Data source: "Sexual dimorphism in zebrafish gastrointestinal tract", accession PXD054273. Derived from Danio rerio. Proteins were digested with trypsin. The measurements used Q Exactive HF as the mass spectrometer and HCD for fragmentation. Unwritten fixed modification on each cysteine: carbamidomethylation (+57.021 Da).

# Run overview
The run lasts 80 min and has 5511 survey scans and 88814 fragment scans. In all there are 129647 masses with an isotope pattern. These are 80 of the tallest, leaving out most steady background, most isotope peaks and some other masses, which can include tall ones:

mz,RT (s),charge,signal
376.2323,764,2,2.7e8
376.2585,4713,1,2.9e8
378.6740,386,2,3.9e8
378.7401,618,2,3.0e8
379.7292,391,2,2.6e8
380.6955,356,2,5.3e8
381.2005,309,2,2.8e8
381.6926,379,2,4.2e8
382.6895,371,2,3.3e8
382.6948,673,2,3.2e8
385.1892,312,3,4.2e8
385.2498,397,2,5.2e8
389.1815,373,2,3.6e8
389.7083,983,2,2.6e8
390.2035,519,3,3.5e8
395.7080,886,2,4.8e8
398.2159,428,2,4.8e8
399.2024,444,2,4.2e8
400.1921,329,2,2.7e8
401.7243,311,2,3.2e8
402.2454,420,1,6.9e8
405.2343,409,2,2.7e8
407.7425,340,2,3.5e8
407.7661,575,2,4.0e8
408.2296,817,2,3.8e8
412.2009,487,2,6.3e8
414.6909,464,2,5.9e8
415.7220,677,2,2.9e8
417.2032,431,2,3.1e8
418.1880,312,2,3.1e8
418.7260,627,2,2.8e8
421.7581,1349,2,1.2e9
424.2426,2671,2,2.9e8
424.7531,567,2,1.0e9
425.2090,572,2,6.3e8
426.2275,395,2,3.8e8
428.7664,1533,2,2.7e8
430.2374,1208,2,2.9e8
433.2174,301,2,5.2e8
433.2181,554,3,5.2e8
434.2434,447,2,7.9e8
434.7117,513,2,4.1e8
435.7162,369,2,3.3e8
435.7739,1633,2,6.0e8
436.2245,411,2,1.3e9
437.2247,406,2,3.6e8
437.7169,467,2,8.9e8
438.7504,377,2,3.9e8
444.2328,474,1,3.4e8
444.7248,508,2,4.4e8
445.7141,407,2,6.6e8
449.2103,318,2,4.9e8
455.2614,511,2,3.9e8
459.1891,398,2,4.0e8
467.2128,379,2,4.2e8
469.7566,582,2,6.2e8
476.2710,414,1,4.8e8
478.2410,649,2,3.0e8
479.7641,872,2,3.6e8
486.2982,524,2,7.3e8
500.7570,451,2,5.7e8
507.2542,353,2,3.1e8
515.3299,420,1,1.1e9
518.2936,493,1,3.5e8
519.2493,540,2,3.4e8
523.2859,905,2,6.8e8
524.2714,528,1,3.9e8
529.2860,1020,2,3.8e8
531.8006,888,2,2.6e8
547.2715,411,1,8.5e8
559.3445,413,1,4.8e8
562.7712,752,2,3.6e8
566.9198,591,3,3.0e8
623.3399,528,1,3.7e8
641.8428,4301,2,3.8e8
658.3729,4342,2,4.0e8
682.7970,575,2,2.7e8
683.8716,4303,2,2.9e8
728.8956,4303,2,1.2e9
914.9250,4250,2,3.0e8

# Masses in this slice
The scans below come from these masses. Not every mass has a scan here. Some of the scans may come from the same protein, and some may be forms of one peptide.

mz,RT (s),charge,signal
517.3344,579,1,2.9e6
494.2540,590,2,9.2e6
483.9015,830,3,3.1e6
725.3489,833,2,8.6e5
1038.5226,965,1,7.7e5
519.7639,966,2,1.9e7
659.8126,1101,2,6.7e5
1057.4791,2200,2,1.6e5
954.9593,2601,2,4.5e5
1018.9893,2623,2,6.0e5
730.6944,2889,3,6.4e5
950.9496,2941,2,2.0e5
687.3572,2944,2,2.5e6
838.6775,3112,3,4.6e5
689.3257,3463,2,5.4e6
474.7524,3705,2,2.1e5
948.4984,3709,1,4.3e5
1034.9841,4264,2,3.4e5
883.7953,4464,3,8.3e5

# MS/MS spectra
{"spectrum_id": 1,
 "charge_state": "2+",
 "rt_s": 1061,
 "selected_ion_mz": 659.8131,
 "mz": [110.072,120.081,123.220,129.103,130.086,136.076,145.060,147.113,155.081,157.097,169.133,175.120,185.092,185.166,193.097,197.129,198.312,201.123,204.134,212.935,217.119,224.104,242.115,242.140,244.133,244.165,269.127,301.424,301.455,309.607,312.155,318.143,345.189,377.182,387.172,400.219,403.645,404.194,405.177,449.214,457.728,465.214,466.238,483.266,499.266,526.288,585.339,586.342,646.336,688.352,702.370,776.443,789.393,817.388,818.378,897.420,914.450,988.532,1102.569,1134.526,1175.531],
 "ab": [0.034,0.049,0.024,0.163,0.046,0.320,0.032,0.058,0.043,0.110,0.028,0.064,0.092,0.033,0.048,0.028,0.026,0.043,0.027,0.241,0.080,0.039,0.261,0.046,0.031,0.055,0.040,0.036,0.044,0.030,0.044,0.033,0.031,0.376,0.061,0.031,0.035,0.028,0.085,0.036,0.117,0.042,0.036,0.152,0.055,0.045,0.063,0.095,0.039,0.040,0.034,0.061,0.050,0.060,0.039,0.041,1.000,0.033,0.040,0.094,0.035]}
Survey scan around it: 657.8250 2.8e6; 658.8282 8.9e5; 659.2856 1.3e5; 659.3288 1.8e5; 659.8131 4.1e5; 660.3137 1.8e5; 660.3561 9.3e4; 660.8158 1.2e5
Peptide: SPGYPGNYPPNR
ID confidence: near certain
Matched peaks: y1 (175.120), y4 (483.266), y5 (646.336), y7 (817.388), y8 (914.450), y8 2+ (457.728), y10 (1134.526), b2 (185.092), b3 (242.115), b4 (405.177), y4-NH3 (466.238), y8-NH3 (897.420), y8-NH3 2+ (449.214), b3-H2O (224.104), b4-H2O (387.172), a2 (157.097), a4 (377.182), internal-PG (155.081), internal-PGN (269.127), internal-PGY (318.143), imm. Y (136.076)

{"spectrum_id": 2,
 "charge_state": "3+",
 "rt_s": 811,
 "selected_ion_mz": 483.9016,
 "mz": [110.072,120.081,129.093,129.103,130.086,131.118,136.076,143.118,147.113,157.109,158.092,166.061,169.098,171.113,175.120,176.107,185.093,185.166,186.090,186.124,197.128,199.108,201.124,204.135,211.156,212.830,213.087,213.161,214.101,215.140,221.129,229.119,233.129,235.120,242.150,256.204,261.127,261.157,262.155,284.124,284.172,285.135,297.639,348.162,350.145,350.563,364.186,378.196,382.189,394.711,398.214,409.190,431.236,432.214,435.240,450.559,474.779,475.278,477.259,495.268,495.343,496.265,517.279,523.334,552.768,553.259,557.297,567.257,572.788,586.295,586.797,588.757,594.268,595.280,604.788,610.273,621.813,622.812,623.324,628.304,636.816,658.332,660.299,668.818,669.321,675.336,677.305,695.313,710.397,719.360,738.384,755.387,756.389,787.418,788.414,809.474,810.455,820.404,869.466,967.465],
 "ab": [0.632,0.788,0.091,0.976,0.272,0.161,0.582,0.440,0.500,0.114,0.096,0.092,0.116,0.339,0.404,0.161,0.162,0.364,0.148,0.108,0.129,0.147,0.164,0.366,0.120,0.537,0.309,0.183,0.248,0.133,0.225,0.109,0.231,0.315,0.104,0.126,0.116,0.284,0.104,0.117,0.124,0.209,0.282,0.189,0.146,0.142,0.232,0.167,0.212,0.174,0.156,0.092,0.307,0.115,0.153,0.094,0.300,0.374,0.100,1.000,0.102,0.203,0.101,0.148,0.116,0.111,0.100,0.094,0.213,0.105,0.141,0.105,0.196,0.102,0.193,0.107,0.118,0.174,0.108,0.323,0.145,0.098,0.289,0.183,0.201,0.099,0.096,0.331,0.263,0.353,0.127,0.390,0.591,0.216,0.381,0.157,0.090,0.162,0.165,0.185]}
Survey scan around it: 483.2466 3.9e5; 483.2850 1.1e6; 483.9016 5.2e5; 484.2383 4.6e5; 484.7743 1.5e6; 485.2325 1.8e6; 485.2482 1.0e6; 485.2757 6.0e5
Peptide: TPFHPDPYPHNK
ID confidence: near certain
Matched peaks: y1 (147.113), y2 (261.157), y3 (398.214), y4 (495.268), y5 (658.332), y6 (755.387), y6 2+ (378.196), y8 (967.465), y9 2+ (552.768), b2 (199.108), b6 (695.313), b6 2+ (348.162), b10 2+ (595.280), y1-H2O (129.103), y1-NH3 (130.086), y4-H2O (477.259), b6-H2O (677.305), a2 (171.113), internal-HPD (350.145), internal-PFH (382.189), internal-PFHPD (594.268), imm. H (110.072), imm. F (120.081), imm. Y (136.076)

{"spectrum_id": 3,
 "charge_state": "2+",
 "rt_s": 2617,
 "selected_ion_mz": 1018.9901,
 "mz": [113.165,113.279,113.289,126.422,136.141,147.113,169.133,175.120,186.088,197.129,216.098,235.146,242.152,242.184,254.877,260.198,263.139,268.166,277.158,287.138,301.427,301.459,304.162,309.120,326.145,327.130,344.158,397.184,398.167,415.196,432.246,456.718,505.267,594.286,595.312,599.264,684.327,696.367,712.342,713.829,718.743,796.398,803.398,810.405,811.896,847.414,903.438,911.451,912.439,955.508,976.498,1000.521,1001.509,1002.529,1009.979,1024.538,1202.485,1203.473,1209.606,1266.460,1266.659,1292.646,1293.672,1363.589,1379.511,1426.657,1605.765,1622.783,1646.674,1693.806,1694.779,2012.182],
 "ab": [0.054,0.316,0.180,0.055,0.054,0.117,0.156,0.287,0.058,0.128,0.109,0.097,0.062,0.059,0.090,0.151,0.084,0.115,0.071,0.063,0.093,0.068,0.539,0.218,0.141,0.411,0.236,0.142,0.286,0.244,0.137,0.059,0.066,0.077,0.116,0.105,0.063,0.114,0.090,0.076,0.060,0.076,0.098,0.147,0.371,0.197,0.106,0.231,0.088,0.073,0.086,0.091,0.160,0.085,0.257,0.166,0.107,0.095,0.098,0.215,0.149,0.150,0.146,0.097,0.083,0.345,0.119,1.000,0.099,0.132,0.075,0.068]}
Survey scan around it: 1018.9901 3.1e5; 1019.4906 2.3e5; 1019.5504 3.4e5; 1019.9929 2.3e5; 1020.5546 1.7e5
Peptide: QSQAPVCGGQLTNTYGDIK
ID confidence: near certain
Matched peaks: y1 (147.113), y2 (260.198), y4 (432.246), y5 (595.312), y6 (696.367), y7 (810.405), y8 (911.451), y9 (1024.538), y11 (1209.606), y13 (1426.657), y13 2+ (713.829), y15 (1622.783), y15 2+ (811.896), y16 (1693.806), y16 2+ (847.414), b2 (216.098), b3 (344.158), b4 (415.196), b15 (1605.765), y15-NH3 2+ (803.398), b3-H2O (326.145), b3-NH3 (327.130), b4-H2O (397.184), b4-NH3 (398.167), b6-NH3 (594.286), prec-H2O 2+ (1009.979), internal-PV-CO (169.133), internal-GQ (186.088), internal-PV (197.129), internal-QL (242.152), internal-APV (268.166), internal-SQA (287.138), internal-PVCGGQ (599.264)

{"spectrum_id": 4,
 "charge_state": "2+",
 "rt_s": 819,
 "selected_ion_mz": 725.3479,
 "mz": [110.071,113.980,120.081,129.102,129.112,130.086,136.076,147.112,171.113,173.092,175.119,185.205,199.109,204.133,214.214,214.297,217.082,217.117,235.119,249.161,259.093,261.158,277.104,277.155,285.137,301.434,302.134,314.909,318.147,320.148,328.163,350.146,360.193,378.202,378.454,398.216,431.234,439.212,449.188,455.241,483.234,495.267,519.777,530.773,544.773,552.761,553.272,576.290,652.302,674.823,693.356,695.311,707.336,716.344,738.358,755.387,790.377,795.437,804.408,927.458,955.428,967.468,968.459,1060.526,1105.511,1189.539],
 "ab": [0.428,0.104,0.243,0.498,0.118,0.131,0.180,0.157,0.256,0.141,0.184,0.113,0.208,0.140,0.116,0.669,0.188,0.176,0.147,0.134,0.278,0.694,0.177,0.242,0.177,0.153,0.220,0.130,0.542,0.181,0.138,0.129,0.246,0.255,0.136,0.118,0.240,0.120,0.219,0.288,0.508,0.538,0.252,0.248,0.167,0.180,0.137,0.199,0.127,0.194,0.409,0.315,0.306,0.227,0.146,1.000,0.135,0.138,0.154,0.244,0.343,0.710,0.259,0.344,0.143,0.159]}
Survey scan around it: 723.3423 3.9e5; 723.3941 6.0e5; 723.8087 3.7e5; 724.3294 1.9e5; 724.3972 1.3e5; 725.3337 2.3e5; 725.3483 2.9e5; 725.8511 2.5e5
Same neutral mass as scan 2, at another charge and at about the same time. The peaks in common include scan 2's y1, y2, y3, y4, y6, y6 2+, y8 and y9 2+.
Peptide: TPFHPDPYPHNK
ID confidence: near certain
Matched peaks: y1 (147.112), y2 (261.158), y3 (398.216), y4 (495.267), y6 (755.387), y6 2+ (378.202), y8 (967.468), y9 2+ (552.761), y11 2+ (674.823), b2 (199.109), b4 (483.234), b6 (695.311), b8 (955.428), b10 (1189.539), b11 2+ (652.302), y1-H2O (129.102), y1-NH3 (130.086), y6-NH3 (738.358), b3-H2O (328.163), a2 (171.113), a4 (455.241), prec-H2O 2+ (716.344), internal-HP (235.119), internal-FH (285.137), internal-HPD (350.146), imm. H (110.071), imm. F (120.081), imm. Y (136.076)

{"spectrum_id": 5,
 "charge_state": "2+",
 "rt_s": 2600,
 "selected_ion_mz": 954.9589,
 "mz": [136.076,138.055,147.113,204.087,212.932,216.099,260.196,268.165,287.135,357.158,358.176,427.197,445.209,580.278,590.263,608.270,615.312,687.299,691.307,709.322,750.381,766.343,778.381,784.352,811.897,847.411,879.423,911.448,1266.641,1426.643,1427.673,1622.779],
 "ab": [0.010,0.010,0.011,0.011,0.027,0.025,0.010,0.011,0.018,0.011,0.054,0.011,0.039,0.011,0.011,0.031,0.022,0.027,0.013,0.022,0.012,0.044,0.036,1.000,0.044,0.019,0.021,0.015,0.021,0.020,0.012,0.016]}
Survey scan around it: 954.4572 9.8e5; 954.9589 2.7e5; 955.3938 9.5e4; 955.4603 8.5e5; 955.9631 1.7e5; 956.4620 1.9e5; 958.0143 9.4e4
Against scan 3, this peptide measures about 128.06 Da lighter. Shared peaks include that scan's y1, y2, y8, y13, y15, y15 2+ and y16 2+. Moved by the same mass: scan 3's b3 to 216.099 (b2 here), b4 to 287.135 (b3 here).
Peptide: SQAPVCGGQLTNTYGDIK
ID confidence: very likely
Matched peaks: y1 (147.113), y2 (260.196), y8 (911.448), y12 (1266.641), y13 (1426.643), y15 (1622.779), y15 2+ (811.897), y16 2+ (847.411), b2 (216.099), b3 (287.135), imm. Y (136.076)

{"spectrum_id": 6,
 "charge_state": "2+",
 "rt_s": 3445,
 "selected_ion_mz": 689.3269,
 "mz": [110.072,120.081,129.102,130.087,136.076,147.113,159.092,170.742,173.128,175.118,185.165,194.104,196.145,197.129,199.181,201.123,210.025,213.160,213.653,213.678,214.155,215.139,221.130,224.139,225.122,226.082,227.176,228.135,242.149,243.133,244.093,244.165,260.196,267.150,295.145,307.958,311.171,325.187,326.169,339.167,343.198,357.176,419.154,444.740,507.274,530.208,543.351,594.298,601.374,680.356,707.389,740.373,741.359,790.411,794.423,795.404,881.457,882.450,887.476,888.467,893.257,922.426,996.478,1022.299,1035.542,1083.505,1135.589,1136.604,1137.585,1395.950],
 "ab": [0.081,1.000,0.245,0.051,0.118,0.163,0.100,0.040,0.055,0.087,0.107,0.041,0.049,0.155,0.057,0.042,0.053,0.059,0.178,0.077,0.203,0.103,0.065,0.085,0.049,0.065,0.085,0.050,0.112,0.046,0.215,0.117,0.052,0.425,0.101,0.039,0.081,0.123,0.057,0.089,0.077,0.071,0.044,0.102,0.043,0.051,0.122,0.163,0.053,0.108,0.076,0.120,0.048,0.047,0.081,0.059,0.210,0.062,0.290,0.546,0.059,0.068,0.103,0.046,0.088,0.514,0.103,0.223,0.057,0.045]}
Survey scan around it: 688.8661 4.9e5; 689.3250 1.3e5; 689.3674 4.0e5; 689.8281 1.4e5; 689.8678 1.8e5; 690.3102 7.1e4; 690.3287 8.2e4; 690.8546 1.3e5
Peptide: FFSDSSISGAGFR
ID confidence: near certain
Matched peaks: y1 (175.118), y5 (507.274), y6 (594.298), y7 (707.389), y8 (794.423), y9 (881.457), y10 (996.478), y11 (1083.505), b2 (295.145), a2 (267.150), imm. F (120.081)
Further peaks fit a co-eluting peptide: QLTFPSCPSVIK (2+), giving y1 (147.113), b2 (242.149), y2 (260.196), b3 (343.198), y5 (543.351), y7 (790.411), y8 (887.476), y10 (1135.589)

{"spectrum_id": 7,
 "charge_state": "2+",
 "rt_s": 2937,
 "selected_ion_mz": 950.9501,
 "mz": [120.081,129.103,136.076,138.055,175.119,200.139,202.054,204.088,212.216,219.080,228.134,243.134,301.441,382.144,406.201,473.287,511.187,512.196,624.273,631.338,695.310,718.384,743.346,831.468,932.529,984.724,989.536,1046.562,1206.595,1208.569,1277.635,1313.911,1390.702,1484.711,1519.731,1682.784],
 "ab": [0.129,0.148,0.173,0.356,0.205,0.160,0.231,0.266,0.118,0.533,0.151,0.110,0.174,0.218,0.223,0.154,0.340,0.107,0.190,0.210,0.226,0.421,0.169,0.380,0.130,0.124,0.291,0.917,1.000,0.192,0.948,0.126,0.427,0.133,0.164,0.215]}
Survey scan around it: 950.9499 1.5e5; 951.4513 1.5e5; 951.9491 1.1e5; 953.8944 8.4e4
Peptide: AM(ox)YELACGGTLSGTGQIR
ID confidence: near certain
Matched peaks: y1 (175.119), y4 (473.287), y7 (718.384), y8 (831.468), y9 (932.529), y10 (989.536), y11 (1046.562), y12 (1206.595), y13 (1277.635), y14 (1390.702), y15 (1519.731), b2 (219.080), b3 (382.144), b4 (511.187), b5 (624.273), b6 (695.310), internal-EL (243.134), internal-YEL (406.201), imm. Y (136.076)

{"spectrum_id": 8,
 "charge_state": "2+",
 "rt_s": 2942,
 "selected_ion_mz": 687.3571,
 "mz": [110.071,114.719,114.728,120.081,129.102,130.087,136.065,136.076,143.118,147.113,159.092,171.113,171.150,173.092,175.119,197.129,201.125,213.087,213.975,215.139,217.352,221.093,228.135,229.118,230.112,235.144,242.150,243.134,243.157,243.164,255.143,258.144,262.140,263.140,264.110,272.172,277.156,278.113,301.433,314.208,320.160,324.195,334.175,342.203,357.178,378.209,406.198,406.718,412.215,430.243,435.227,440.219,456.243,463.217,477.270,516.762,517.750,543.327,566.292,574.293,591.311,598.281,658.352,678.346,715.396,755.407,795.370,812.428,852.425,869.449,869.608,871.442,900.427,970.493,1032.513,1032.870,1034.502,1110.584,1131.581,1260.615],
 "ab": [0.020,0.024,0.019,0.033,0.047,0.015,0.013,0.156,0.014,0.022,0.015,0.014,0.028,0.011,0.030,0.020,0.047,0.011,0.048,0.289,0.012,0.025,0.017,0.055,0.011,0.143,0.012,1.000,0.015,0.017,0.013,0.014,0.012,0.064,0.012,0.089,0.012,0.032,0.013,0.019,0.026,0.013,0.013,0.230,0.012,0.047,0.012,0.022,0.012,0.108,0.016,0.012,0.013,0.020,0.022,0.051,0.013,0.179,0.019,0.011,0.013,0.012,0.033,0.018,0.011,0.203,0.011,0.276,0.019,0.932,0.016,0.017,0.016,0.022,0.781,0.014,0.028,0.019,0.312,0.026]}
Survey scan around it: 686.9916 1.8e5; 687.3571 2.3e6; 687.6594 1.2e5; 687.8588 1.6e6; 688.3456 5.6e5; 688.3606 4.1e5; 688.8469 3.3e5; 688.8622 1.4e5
Peptide: LEVYGGPDLSAPR
ID confidence: near certain
Matched peaks: y1 (175.119), y2 (272.172), y4 (430.243), y5 (543.327), y6 (658.352), y7 (755.407), y7 2+ (378.209), y8 (812.428), y8 2+ (406.718), y9 (869.449), y9 2+ (435.227), y10 (1032.513), y10 2+ (516.762), y11 (1131.581), y11 2+ (566.292), y12 (1260.615), b2 (243.134), b3 (342.203), y2-NH3 (255.143), y9-NH3 (852.425), b3-H2O (324.195), a2 (215.139), a3 (314.208), prec-H2O 2+ (678.346), internal-LS (201.125), internal-PD (213.087), internal-YG (221.093), internal-EV (229.118), internal-VY-CO (235.144), internal-VY (263.140), internal-YGG (278.113), internal-VYG (320.160), imm. Y (136.076)

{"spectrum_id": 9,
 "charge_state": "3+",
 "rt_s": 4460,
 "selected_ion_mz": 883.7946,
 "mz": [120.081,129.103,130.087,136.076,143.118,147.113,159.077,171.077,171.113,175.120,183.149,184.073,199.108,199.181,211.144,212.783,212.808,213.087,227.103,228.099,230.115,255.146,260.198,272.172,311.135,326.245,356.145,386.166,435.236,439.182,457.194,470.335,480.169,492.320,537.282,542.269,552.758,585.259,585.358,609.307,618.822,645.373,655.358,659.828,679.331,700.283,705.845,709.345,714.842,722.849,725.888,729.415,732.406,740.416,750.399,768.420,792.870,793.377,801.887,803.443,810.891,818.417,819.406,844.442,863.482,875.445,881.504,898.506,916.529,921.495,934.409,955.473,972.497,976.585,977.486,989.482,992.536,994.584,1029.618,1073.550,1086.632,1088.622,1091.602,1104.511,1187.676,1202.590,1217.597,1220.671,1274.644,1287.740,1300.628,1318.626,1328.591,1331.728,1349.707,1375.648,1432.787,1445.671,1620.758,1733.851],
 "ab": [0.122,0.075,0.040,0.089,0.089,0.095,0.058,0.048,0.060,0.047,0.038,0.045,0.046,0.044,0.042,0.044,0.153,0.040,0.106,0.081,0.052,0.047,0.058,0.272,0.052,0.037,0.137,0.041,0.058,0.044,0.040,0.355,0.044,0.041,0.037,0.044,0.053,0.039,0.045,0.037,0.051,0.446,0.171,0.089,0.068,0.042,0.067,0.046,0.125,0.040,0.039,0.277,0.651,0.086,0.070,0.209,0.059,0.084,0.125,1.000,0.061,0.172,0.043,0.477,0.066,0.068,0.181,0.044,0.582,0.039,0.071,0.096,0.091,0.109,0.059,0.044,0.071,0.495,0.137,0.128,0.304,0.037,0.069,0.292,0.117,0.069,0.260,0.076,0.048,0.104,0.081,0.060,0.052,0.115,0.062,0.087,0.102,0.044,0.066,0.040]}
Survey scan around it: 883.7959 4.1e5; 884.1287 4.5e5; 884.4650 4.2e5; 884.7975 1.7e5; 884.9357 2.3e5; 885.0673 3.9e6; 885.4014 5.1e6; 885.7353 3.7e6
Peptide: AVFSHLYGNDITGSTGLIASPLYPR
ID confidence: near certain
Matched peaks: y1 (175.120), y2 (272.172), y3 (435.236), y5 (645.373), y6 (732.406), y7 (803.443), y8 (916.529), y9 (1029.618), y10 (1086.632), y11 (1187.676), y13 (1331.728), y14 (1432.787), b2 (171.113), b5 (542.269), b6 (655.358), b7 (818.417), b8 (875.445), b9 (989.482), b10 (1104.511), b10 2+ (552.758), b11 (1217.597), b11 2+ (609.307), b12 (1318.626), b12 2+ (659.828), b13 (1375.648), b16 (1620.758), b16 2+ (810.891), b17 (1733.851), y2-NH3 (255.146), y8-H2O (898.506), b12-H2O (1300.628), b13-H2O 2+ (679.331), b14-NH3 (1445.671), b14-H2O 2+ (722.849), b16-H2O 2+ (801.887), a2 (143.118), internal-TG (159.077), internal-PL-CO (183.149), internal-PL (211.144), imm. F (120.081), imm. Y (136.076)

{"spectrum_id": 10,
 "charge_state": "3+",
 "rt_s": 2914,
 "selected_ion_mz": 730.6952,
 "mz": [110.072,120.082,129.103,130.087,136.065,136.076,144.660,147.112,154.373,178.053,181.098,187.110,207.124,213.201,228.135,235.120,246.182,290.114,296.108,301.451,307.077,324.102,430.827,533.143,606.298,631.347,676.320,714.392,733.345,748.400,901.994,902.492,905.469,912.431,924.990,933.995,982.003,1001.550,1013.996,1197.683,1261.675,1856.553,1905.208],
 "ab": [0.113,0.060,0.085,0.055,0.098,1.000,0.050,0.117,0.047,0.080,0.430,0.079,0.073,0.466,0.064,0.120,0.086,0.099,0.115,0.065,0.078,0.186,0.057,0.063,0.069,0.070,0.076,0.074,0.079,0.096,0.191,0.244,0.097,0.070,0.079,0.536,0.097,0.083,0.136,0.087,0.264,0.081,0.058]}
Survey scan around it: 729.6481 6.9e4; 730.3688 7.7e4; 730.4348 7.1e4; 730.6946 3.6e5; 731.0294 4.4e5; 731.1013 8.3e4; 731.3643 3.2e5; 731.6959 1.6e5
Peptide: YCGSNLPHPVTSLSNAM(ox)VVK
ID confidence: very likely
Matched peaks: y1 (147.112), y2 (246.182), y12 (1261.675), y12 2+ (631.347), y14 2+ (748.400), y17 2+ (905.469), y18 2+ (933.995), y19 2+ (1013.996), b2 (324.102), y1-H2O (129.103), y1-NH3 (130.087), y12-CH4SO (1197.683), y18-CH4SO 2+ (901.994), y18-H2O 2+ (924.990), y19-CH4SO 2+ (982.003), a2 (296.108), internal-PH-CO (207.124), internal-NL (228.135), internal-PH (235.120), imm. H (110.072), imm. Y (136.076), y18-CH4SO 2+ isotope (902.492)

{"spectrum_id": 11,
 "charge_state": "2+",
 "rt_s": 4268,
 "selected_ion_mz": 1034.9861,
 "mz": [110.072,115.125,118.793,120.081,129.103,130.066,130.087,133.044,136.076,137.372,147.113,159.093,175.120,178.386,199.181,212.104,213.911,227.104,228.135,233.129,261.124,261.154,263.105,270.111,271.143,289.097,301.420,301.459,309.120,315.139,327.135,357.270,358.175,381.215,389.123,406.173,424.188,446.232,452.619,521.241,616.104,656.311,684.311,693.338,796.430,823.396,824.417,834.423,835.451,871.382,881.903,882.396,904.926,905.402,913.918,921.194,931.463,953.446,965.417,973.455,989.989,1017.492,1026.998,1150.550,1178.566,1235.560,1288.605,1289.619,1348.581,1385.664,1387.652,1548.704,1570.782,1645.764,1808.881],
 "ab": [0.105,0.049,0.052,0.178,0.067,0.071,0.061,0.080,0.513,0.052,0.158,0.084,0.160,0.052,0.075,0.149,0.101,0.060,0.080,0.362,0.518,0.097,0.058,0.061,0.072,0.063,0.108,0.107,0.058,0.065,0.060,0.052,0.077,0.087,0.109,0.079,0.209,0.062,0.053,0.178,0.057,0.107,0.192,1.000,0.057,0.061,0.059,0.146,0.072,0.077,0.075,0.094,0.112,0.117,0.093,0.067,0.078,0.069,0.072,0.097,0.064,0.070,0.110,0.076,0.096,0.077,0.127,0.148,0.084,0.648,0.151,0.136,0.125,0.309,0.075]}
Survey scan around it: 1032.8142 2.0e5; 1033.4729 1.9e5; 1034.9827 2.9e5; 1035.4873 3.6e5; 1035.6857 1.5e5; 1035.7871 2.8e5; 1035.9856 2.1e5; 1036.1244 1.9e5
Peptide: YPYPYPPNQDCSWIIR
ID confidence: near certain
Matched peaks: y1 (175.120), y6 (834.423), y10 (1288.605), y11 (1385.664), y11 2+ (693.338), y13 (1645.764), y13 2+ (823.396), y14 2+ (904.926), y15 2+ (953.446), b2 (261.124), b3 (424.188), b4 (521.241), b5 (684.311), b10 (1235.560), y7-H2O (931.463), b3-H2O (406.173), a2 (233.129), a5 (656.311), internal-PN (212.104), internal-PYP (358.175), imm. C(cam) (133.044), imm. Y (136.076), imm. W (159.093), y10 isotope (1289.619)

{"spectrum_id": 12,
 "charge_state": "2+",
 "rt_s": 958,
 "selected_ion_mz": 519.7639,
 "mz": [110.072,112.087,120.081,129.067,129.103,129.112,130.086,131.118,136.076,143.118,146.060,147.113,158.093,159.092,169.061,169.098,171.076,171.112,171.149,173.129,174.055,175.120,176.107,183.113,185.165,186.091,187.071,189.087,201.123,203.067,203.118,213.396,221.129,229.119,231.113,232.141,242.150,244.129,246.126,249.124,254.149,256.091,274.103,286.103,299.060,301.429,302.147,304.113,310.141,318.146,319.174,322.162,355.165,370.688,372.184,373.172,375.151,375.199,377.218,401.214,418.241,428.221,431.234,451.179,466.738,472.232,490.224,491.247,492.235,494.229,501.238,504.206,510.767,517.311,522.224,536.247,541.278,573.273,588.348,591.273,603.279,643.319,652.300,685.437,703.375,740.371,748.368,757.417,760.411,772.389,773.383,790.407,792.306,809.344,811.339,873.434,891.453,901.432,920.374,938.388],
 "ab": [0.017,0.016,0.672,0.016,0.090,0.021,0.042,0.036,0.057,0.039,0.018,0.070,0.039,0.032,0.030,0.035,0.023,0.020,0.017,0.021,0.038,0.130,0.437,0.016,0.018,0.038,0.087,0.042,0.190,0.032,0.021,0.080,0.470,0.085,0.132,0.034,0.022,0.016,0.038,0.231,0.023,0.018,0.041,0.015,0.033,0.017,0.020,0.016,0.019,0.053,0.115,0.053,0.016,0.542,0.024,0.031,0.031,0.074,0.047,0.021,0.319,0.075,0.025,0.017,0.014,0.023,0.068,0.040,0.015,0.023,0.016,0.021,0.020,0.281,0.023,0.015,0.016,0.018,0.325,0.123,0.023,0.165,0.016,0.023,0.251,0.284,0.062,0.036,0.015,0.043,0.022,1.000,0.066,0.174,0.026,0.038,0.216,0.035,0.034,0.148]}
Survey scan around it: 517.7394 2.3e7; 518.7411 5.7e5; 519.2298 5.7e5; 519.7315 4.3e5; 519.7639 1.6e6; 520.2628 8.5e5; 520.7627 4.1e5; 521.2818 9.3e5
Peptide: FTSDAVVSGR
ID confidence: near certain
Matched peaks: y1 (175.120), y2 (232.141), y3 (319.174), y4 (418.241), y5 (517.311), y6 (588.348), y7 (703.375), y8 (790.407), y9 (891.453), b2 (249.124), b4 (451.179), b5 (522.224), y1-NH3 (158.093), y3-NH3 (302.147), y4-NH3 (401.214), y8-H2O (772.389), y8-NH3 (773.383), b2-H2O (231.113), b3-H2O (318.146), b5-H2O (504.206), b6-H2O (603.279), a2 (221.129), a5 (494.229), internal-AV-CO (143.118), internal-TS-H2O (171.076), internal-AV (171.112), internal-DA (187.071), internal-TS (189.087), internal-SD (203.067), internal-VSG (244.129), internal-SDA-H2O (256.091), internal-SDA (274.103), internal-TSD-H2O (286.103), internal-TSD (304.113), internal-SDAV (373.172), internal-TSDA (375.151), imm. R-NH3 (112.087), imm. F (120.081), imm. R (129.112)

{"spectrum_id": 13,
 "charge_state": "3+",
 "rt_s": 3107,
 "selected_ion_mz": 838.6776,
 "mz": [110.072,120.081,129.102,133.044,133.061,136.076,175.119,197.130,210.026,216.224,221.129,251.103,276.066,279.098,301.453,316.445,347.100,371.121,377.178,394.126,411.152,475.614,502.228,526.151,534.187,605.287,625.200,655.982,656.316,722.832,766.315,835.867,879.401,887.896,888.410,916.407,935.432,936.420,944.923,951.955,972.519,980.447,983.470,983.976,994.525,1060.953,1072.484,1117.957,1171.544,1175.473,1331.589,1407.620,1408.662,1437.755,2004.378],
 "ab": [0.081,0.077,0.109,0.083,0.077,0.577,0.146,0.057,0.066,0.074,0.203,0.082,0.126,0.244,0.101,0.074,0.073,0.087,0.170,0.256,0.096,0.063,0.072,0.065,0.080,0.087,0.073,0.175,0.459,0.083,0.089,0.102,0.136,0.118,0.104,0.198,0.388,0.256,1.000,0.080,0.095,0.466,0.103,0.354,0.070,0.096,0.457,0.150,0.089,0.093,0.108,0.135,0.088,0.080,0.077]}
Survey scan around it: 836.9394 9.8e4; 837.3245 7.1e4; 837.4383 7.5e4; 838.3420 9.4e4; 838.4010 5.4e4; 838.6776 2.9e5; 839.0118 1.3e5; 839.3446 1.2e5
Peptide: YDDCAGGSQDLCVHGLCIDSDR selected as M+1
ID confidence: near certain
Matched peaks: y1 (175.119), y3 (377.178), y5 (605.287), y8 (935.432), y9 (1072.484), y10 (1171.544), y11 (1331.589), y12 2+ (722.832), y15 2+ (887.896), y16 2+ (916.407), y17 2+ (944.923), y18 2+ (980.447), y20 2+ (1117.957), y21 2+ (1175.473), b2 (279.098), b3 (394.126), b5 (625.200), y14-NH3 2+ (835.867), y17-NH3 2+ (936.420), a2 (251.103), internal-DC (276.066), internal-DCA (347.100), imm. H (110.072), imm. C(cam) (133.044), imm. Y (136.076)

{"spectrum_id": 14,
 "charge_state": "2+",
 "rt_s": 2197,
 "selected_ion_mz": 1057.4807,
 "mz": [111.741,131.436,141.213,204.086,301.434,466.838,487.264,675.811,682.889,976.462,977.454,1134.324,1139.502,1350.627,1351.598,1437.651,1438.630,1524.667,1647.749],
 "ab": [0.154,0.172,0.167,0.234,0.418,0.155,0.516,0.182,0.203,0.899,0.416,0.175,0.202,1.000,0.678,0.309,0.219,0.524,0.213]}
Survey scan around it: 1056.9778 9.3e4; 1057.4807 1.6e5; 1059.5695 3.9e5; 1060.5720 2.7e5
Peptide: TSTGELSSPNYPDNYPTNR selected as M+1
ID confidence: very likely
Matched peaks: y4 (487.264), y8 (976.462), y9 (1139.502), y11 (1350.627), y11 2+ (675.811), y12 (1437.651), y13 (1524.667)

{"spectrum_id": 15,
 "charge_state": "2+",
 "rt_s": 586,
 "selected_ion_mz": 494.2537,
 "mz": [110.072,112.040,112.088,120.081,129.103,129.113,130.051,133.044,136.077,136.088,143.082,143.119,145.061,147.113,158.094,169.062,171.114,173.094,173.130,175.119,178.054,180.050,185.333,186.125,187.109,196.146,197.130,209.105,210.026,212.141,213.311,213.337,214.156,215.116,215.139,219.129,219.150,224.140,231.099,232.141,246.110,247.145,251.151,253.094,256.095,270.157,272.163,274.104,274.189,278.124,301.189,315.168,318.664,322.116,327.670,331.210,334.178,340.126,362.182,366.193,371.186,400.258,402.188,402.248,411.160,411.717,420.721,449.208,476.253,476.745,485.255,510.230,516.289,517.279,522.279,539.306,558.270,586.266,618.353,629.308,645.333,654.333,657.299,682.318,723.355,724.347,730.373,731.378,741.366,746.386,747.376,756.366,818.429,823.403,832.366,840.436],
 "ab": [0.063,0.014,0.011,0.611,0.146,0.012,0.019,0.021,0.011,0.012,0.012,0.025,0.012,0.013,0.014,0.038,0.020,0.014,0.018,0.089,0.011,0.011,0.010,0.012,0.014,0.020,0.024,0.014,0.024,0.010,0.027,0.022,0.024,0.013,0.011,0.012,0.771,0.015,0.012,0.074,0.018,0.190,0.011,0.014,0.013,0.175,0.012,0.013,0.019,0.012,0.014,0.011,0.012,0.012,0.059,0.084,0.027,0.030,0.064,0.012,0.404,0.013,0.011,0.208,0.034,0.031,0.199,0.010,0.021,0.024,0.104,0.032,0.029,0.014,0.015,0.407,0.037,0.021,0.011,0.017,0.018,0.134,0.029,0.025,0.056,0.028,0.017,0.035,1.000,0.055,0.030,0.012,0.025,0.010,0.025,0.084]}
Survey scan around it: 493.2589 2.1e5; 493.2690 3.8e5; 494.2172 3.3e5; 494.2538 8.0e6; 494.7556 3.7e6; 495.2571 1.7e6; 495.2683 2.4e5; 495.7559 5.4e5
Peptide: FVSDHAVGR
ID confidence: near certain
Matched peaks: y1 (175.119), y2 (232.141), y3 (331.210), y4 (402.248), y5 (539.306), y5 2+ (270.157), y6 (654.333), y6 2+ (327.670), y7 (741.366), y7 2+ (371.186), y8 (840.436), y8 2+ (420.721), b2 (247.145), b3 (334.178), b4 (449.208), b5 (586.266), b6 (657.299), b7 (756.366), y1-NH3 (158.094), y2-NH3 (215.116), y5-NH3 (522.279), y6-H2O 2+ (318.664), y7-H2O (723.355), y7-H2O 2+ (362.182), y8-NH3 (823.403), y8-H2O 2+ (411.717), a2 (219.150), a5 (558.270), a6 (629.308), prec-H2O 2+ (485.255), internal-AV-CO (143.119), internal-AV (171.114), internal-VS (187.109), internal-HA (209.105), internal-DH (253.094), internal-SDH-H2O (322.116), internal-SDH (340.126), internal-SDHA (411.160), imm. H (110.072), imm. R-NH3 (112.088), imm. F (120.081), imm. R (129.113)

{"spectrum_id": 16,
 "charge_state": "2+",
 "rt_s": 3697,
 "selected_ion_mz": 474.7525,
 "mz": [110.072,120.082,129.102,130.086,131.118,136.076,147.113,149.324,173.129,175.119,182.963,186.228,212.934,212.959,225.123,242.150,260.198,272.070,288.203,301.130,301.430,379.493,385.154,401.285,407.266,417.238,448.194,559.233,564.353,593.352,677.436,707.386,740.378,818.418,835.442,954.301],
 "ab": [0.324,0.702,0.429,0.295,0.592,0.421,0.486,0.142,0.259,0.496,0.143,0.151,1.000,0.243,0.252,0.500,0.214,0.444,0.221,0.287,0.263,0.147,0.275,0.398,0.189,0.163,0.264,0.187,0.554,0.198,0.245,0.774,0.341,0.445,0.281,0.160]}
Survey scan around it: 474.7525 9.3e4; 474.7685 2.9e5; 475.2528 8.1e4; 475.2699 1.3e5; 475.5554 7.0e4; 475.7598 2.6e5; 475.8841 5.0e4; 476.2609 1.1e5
Peptide: (pyro)-QCIYIIR
ID confidence: near certain
Matched peaks: y1 (175.119), y2 (288.203), y3 (401.285), y4 (564.353), y5 (677.436), b2 (272.070), b3 (385.154), imm. Y (136.076)

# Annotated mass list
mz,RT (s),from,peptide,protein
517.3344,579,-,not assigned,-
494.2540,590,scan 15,FVSDHAVGR,cubn
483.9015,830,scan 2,TPFHPDPYPHNK,cubn
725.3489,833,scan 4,TPFHPDPYPHNK,cubn
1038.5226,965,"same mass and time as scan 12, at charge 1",FTSDAVVSGR,cubn
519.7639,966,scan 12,FTSDAVVSGR,cubn
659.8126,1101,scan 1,SPGYPGNYPPNR,cubn
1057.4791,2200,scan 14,TSTGELSSPNYPDNYPTNR selected as M+1,cubn
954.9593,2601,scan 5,SQAPVCGGQLTNTYGDIK,cubn
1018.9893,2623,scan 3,QSQAPVCGGQLTNTYGDIK,cubn
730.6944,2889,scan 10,YCGSNLPHPVTSLSNAM(ox)VVK,cubn
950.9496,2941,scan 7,AM(ox)YELACGGTLSGTGQIR,cubn
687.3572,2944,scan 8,LEVYGGPDLSAPR,cubn
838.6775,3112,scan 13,YDDCAGGSQDLCVHGLCIDSDR selected as M+1,cubn
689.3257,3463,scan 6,FFSDSSISGAGFR,cubn
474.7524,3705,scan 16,(pyro)-QCIYIIR,cubn
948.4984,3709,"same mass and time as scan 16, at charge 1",(pyro)-QCIYIIR,cubn
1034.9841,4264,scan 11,YPYPYPPNQDCSWIIR,cubn
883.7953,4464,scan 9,AVFSHLYGNDITGSTGLIASPLYPR,cubn

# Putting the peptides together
- Scans 1, 2, 3, 4, 5, 6, 7, 8, 9, 10, 11, 12, 13, 14, 15 and 16: 15 peptides of Cubilin (cubn, A0A8M9PME6). These scans cover residues 211-232, 587-617, 736-742, 818-847, 1064-1082, 1461-1473, 1500-1509, 1653-1668, 1713-1741 and 1849-1886 of its 3626 residues.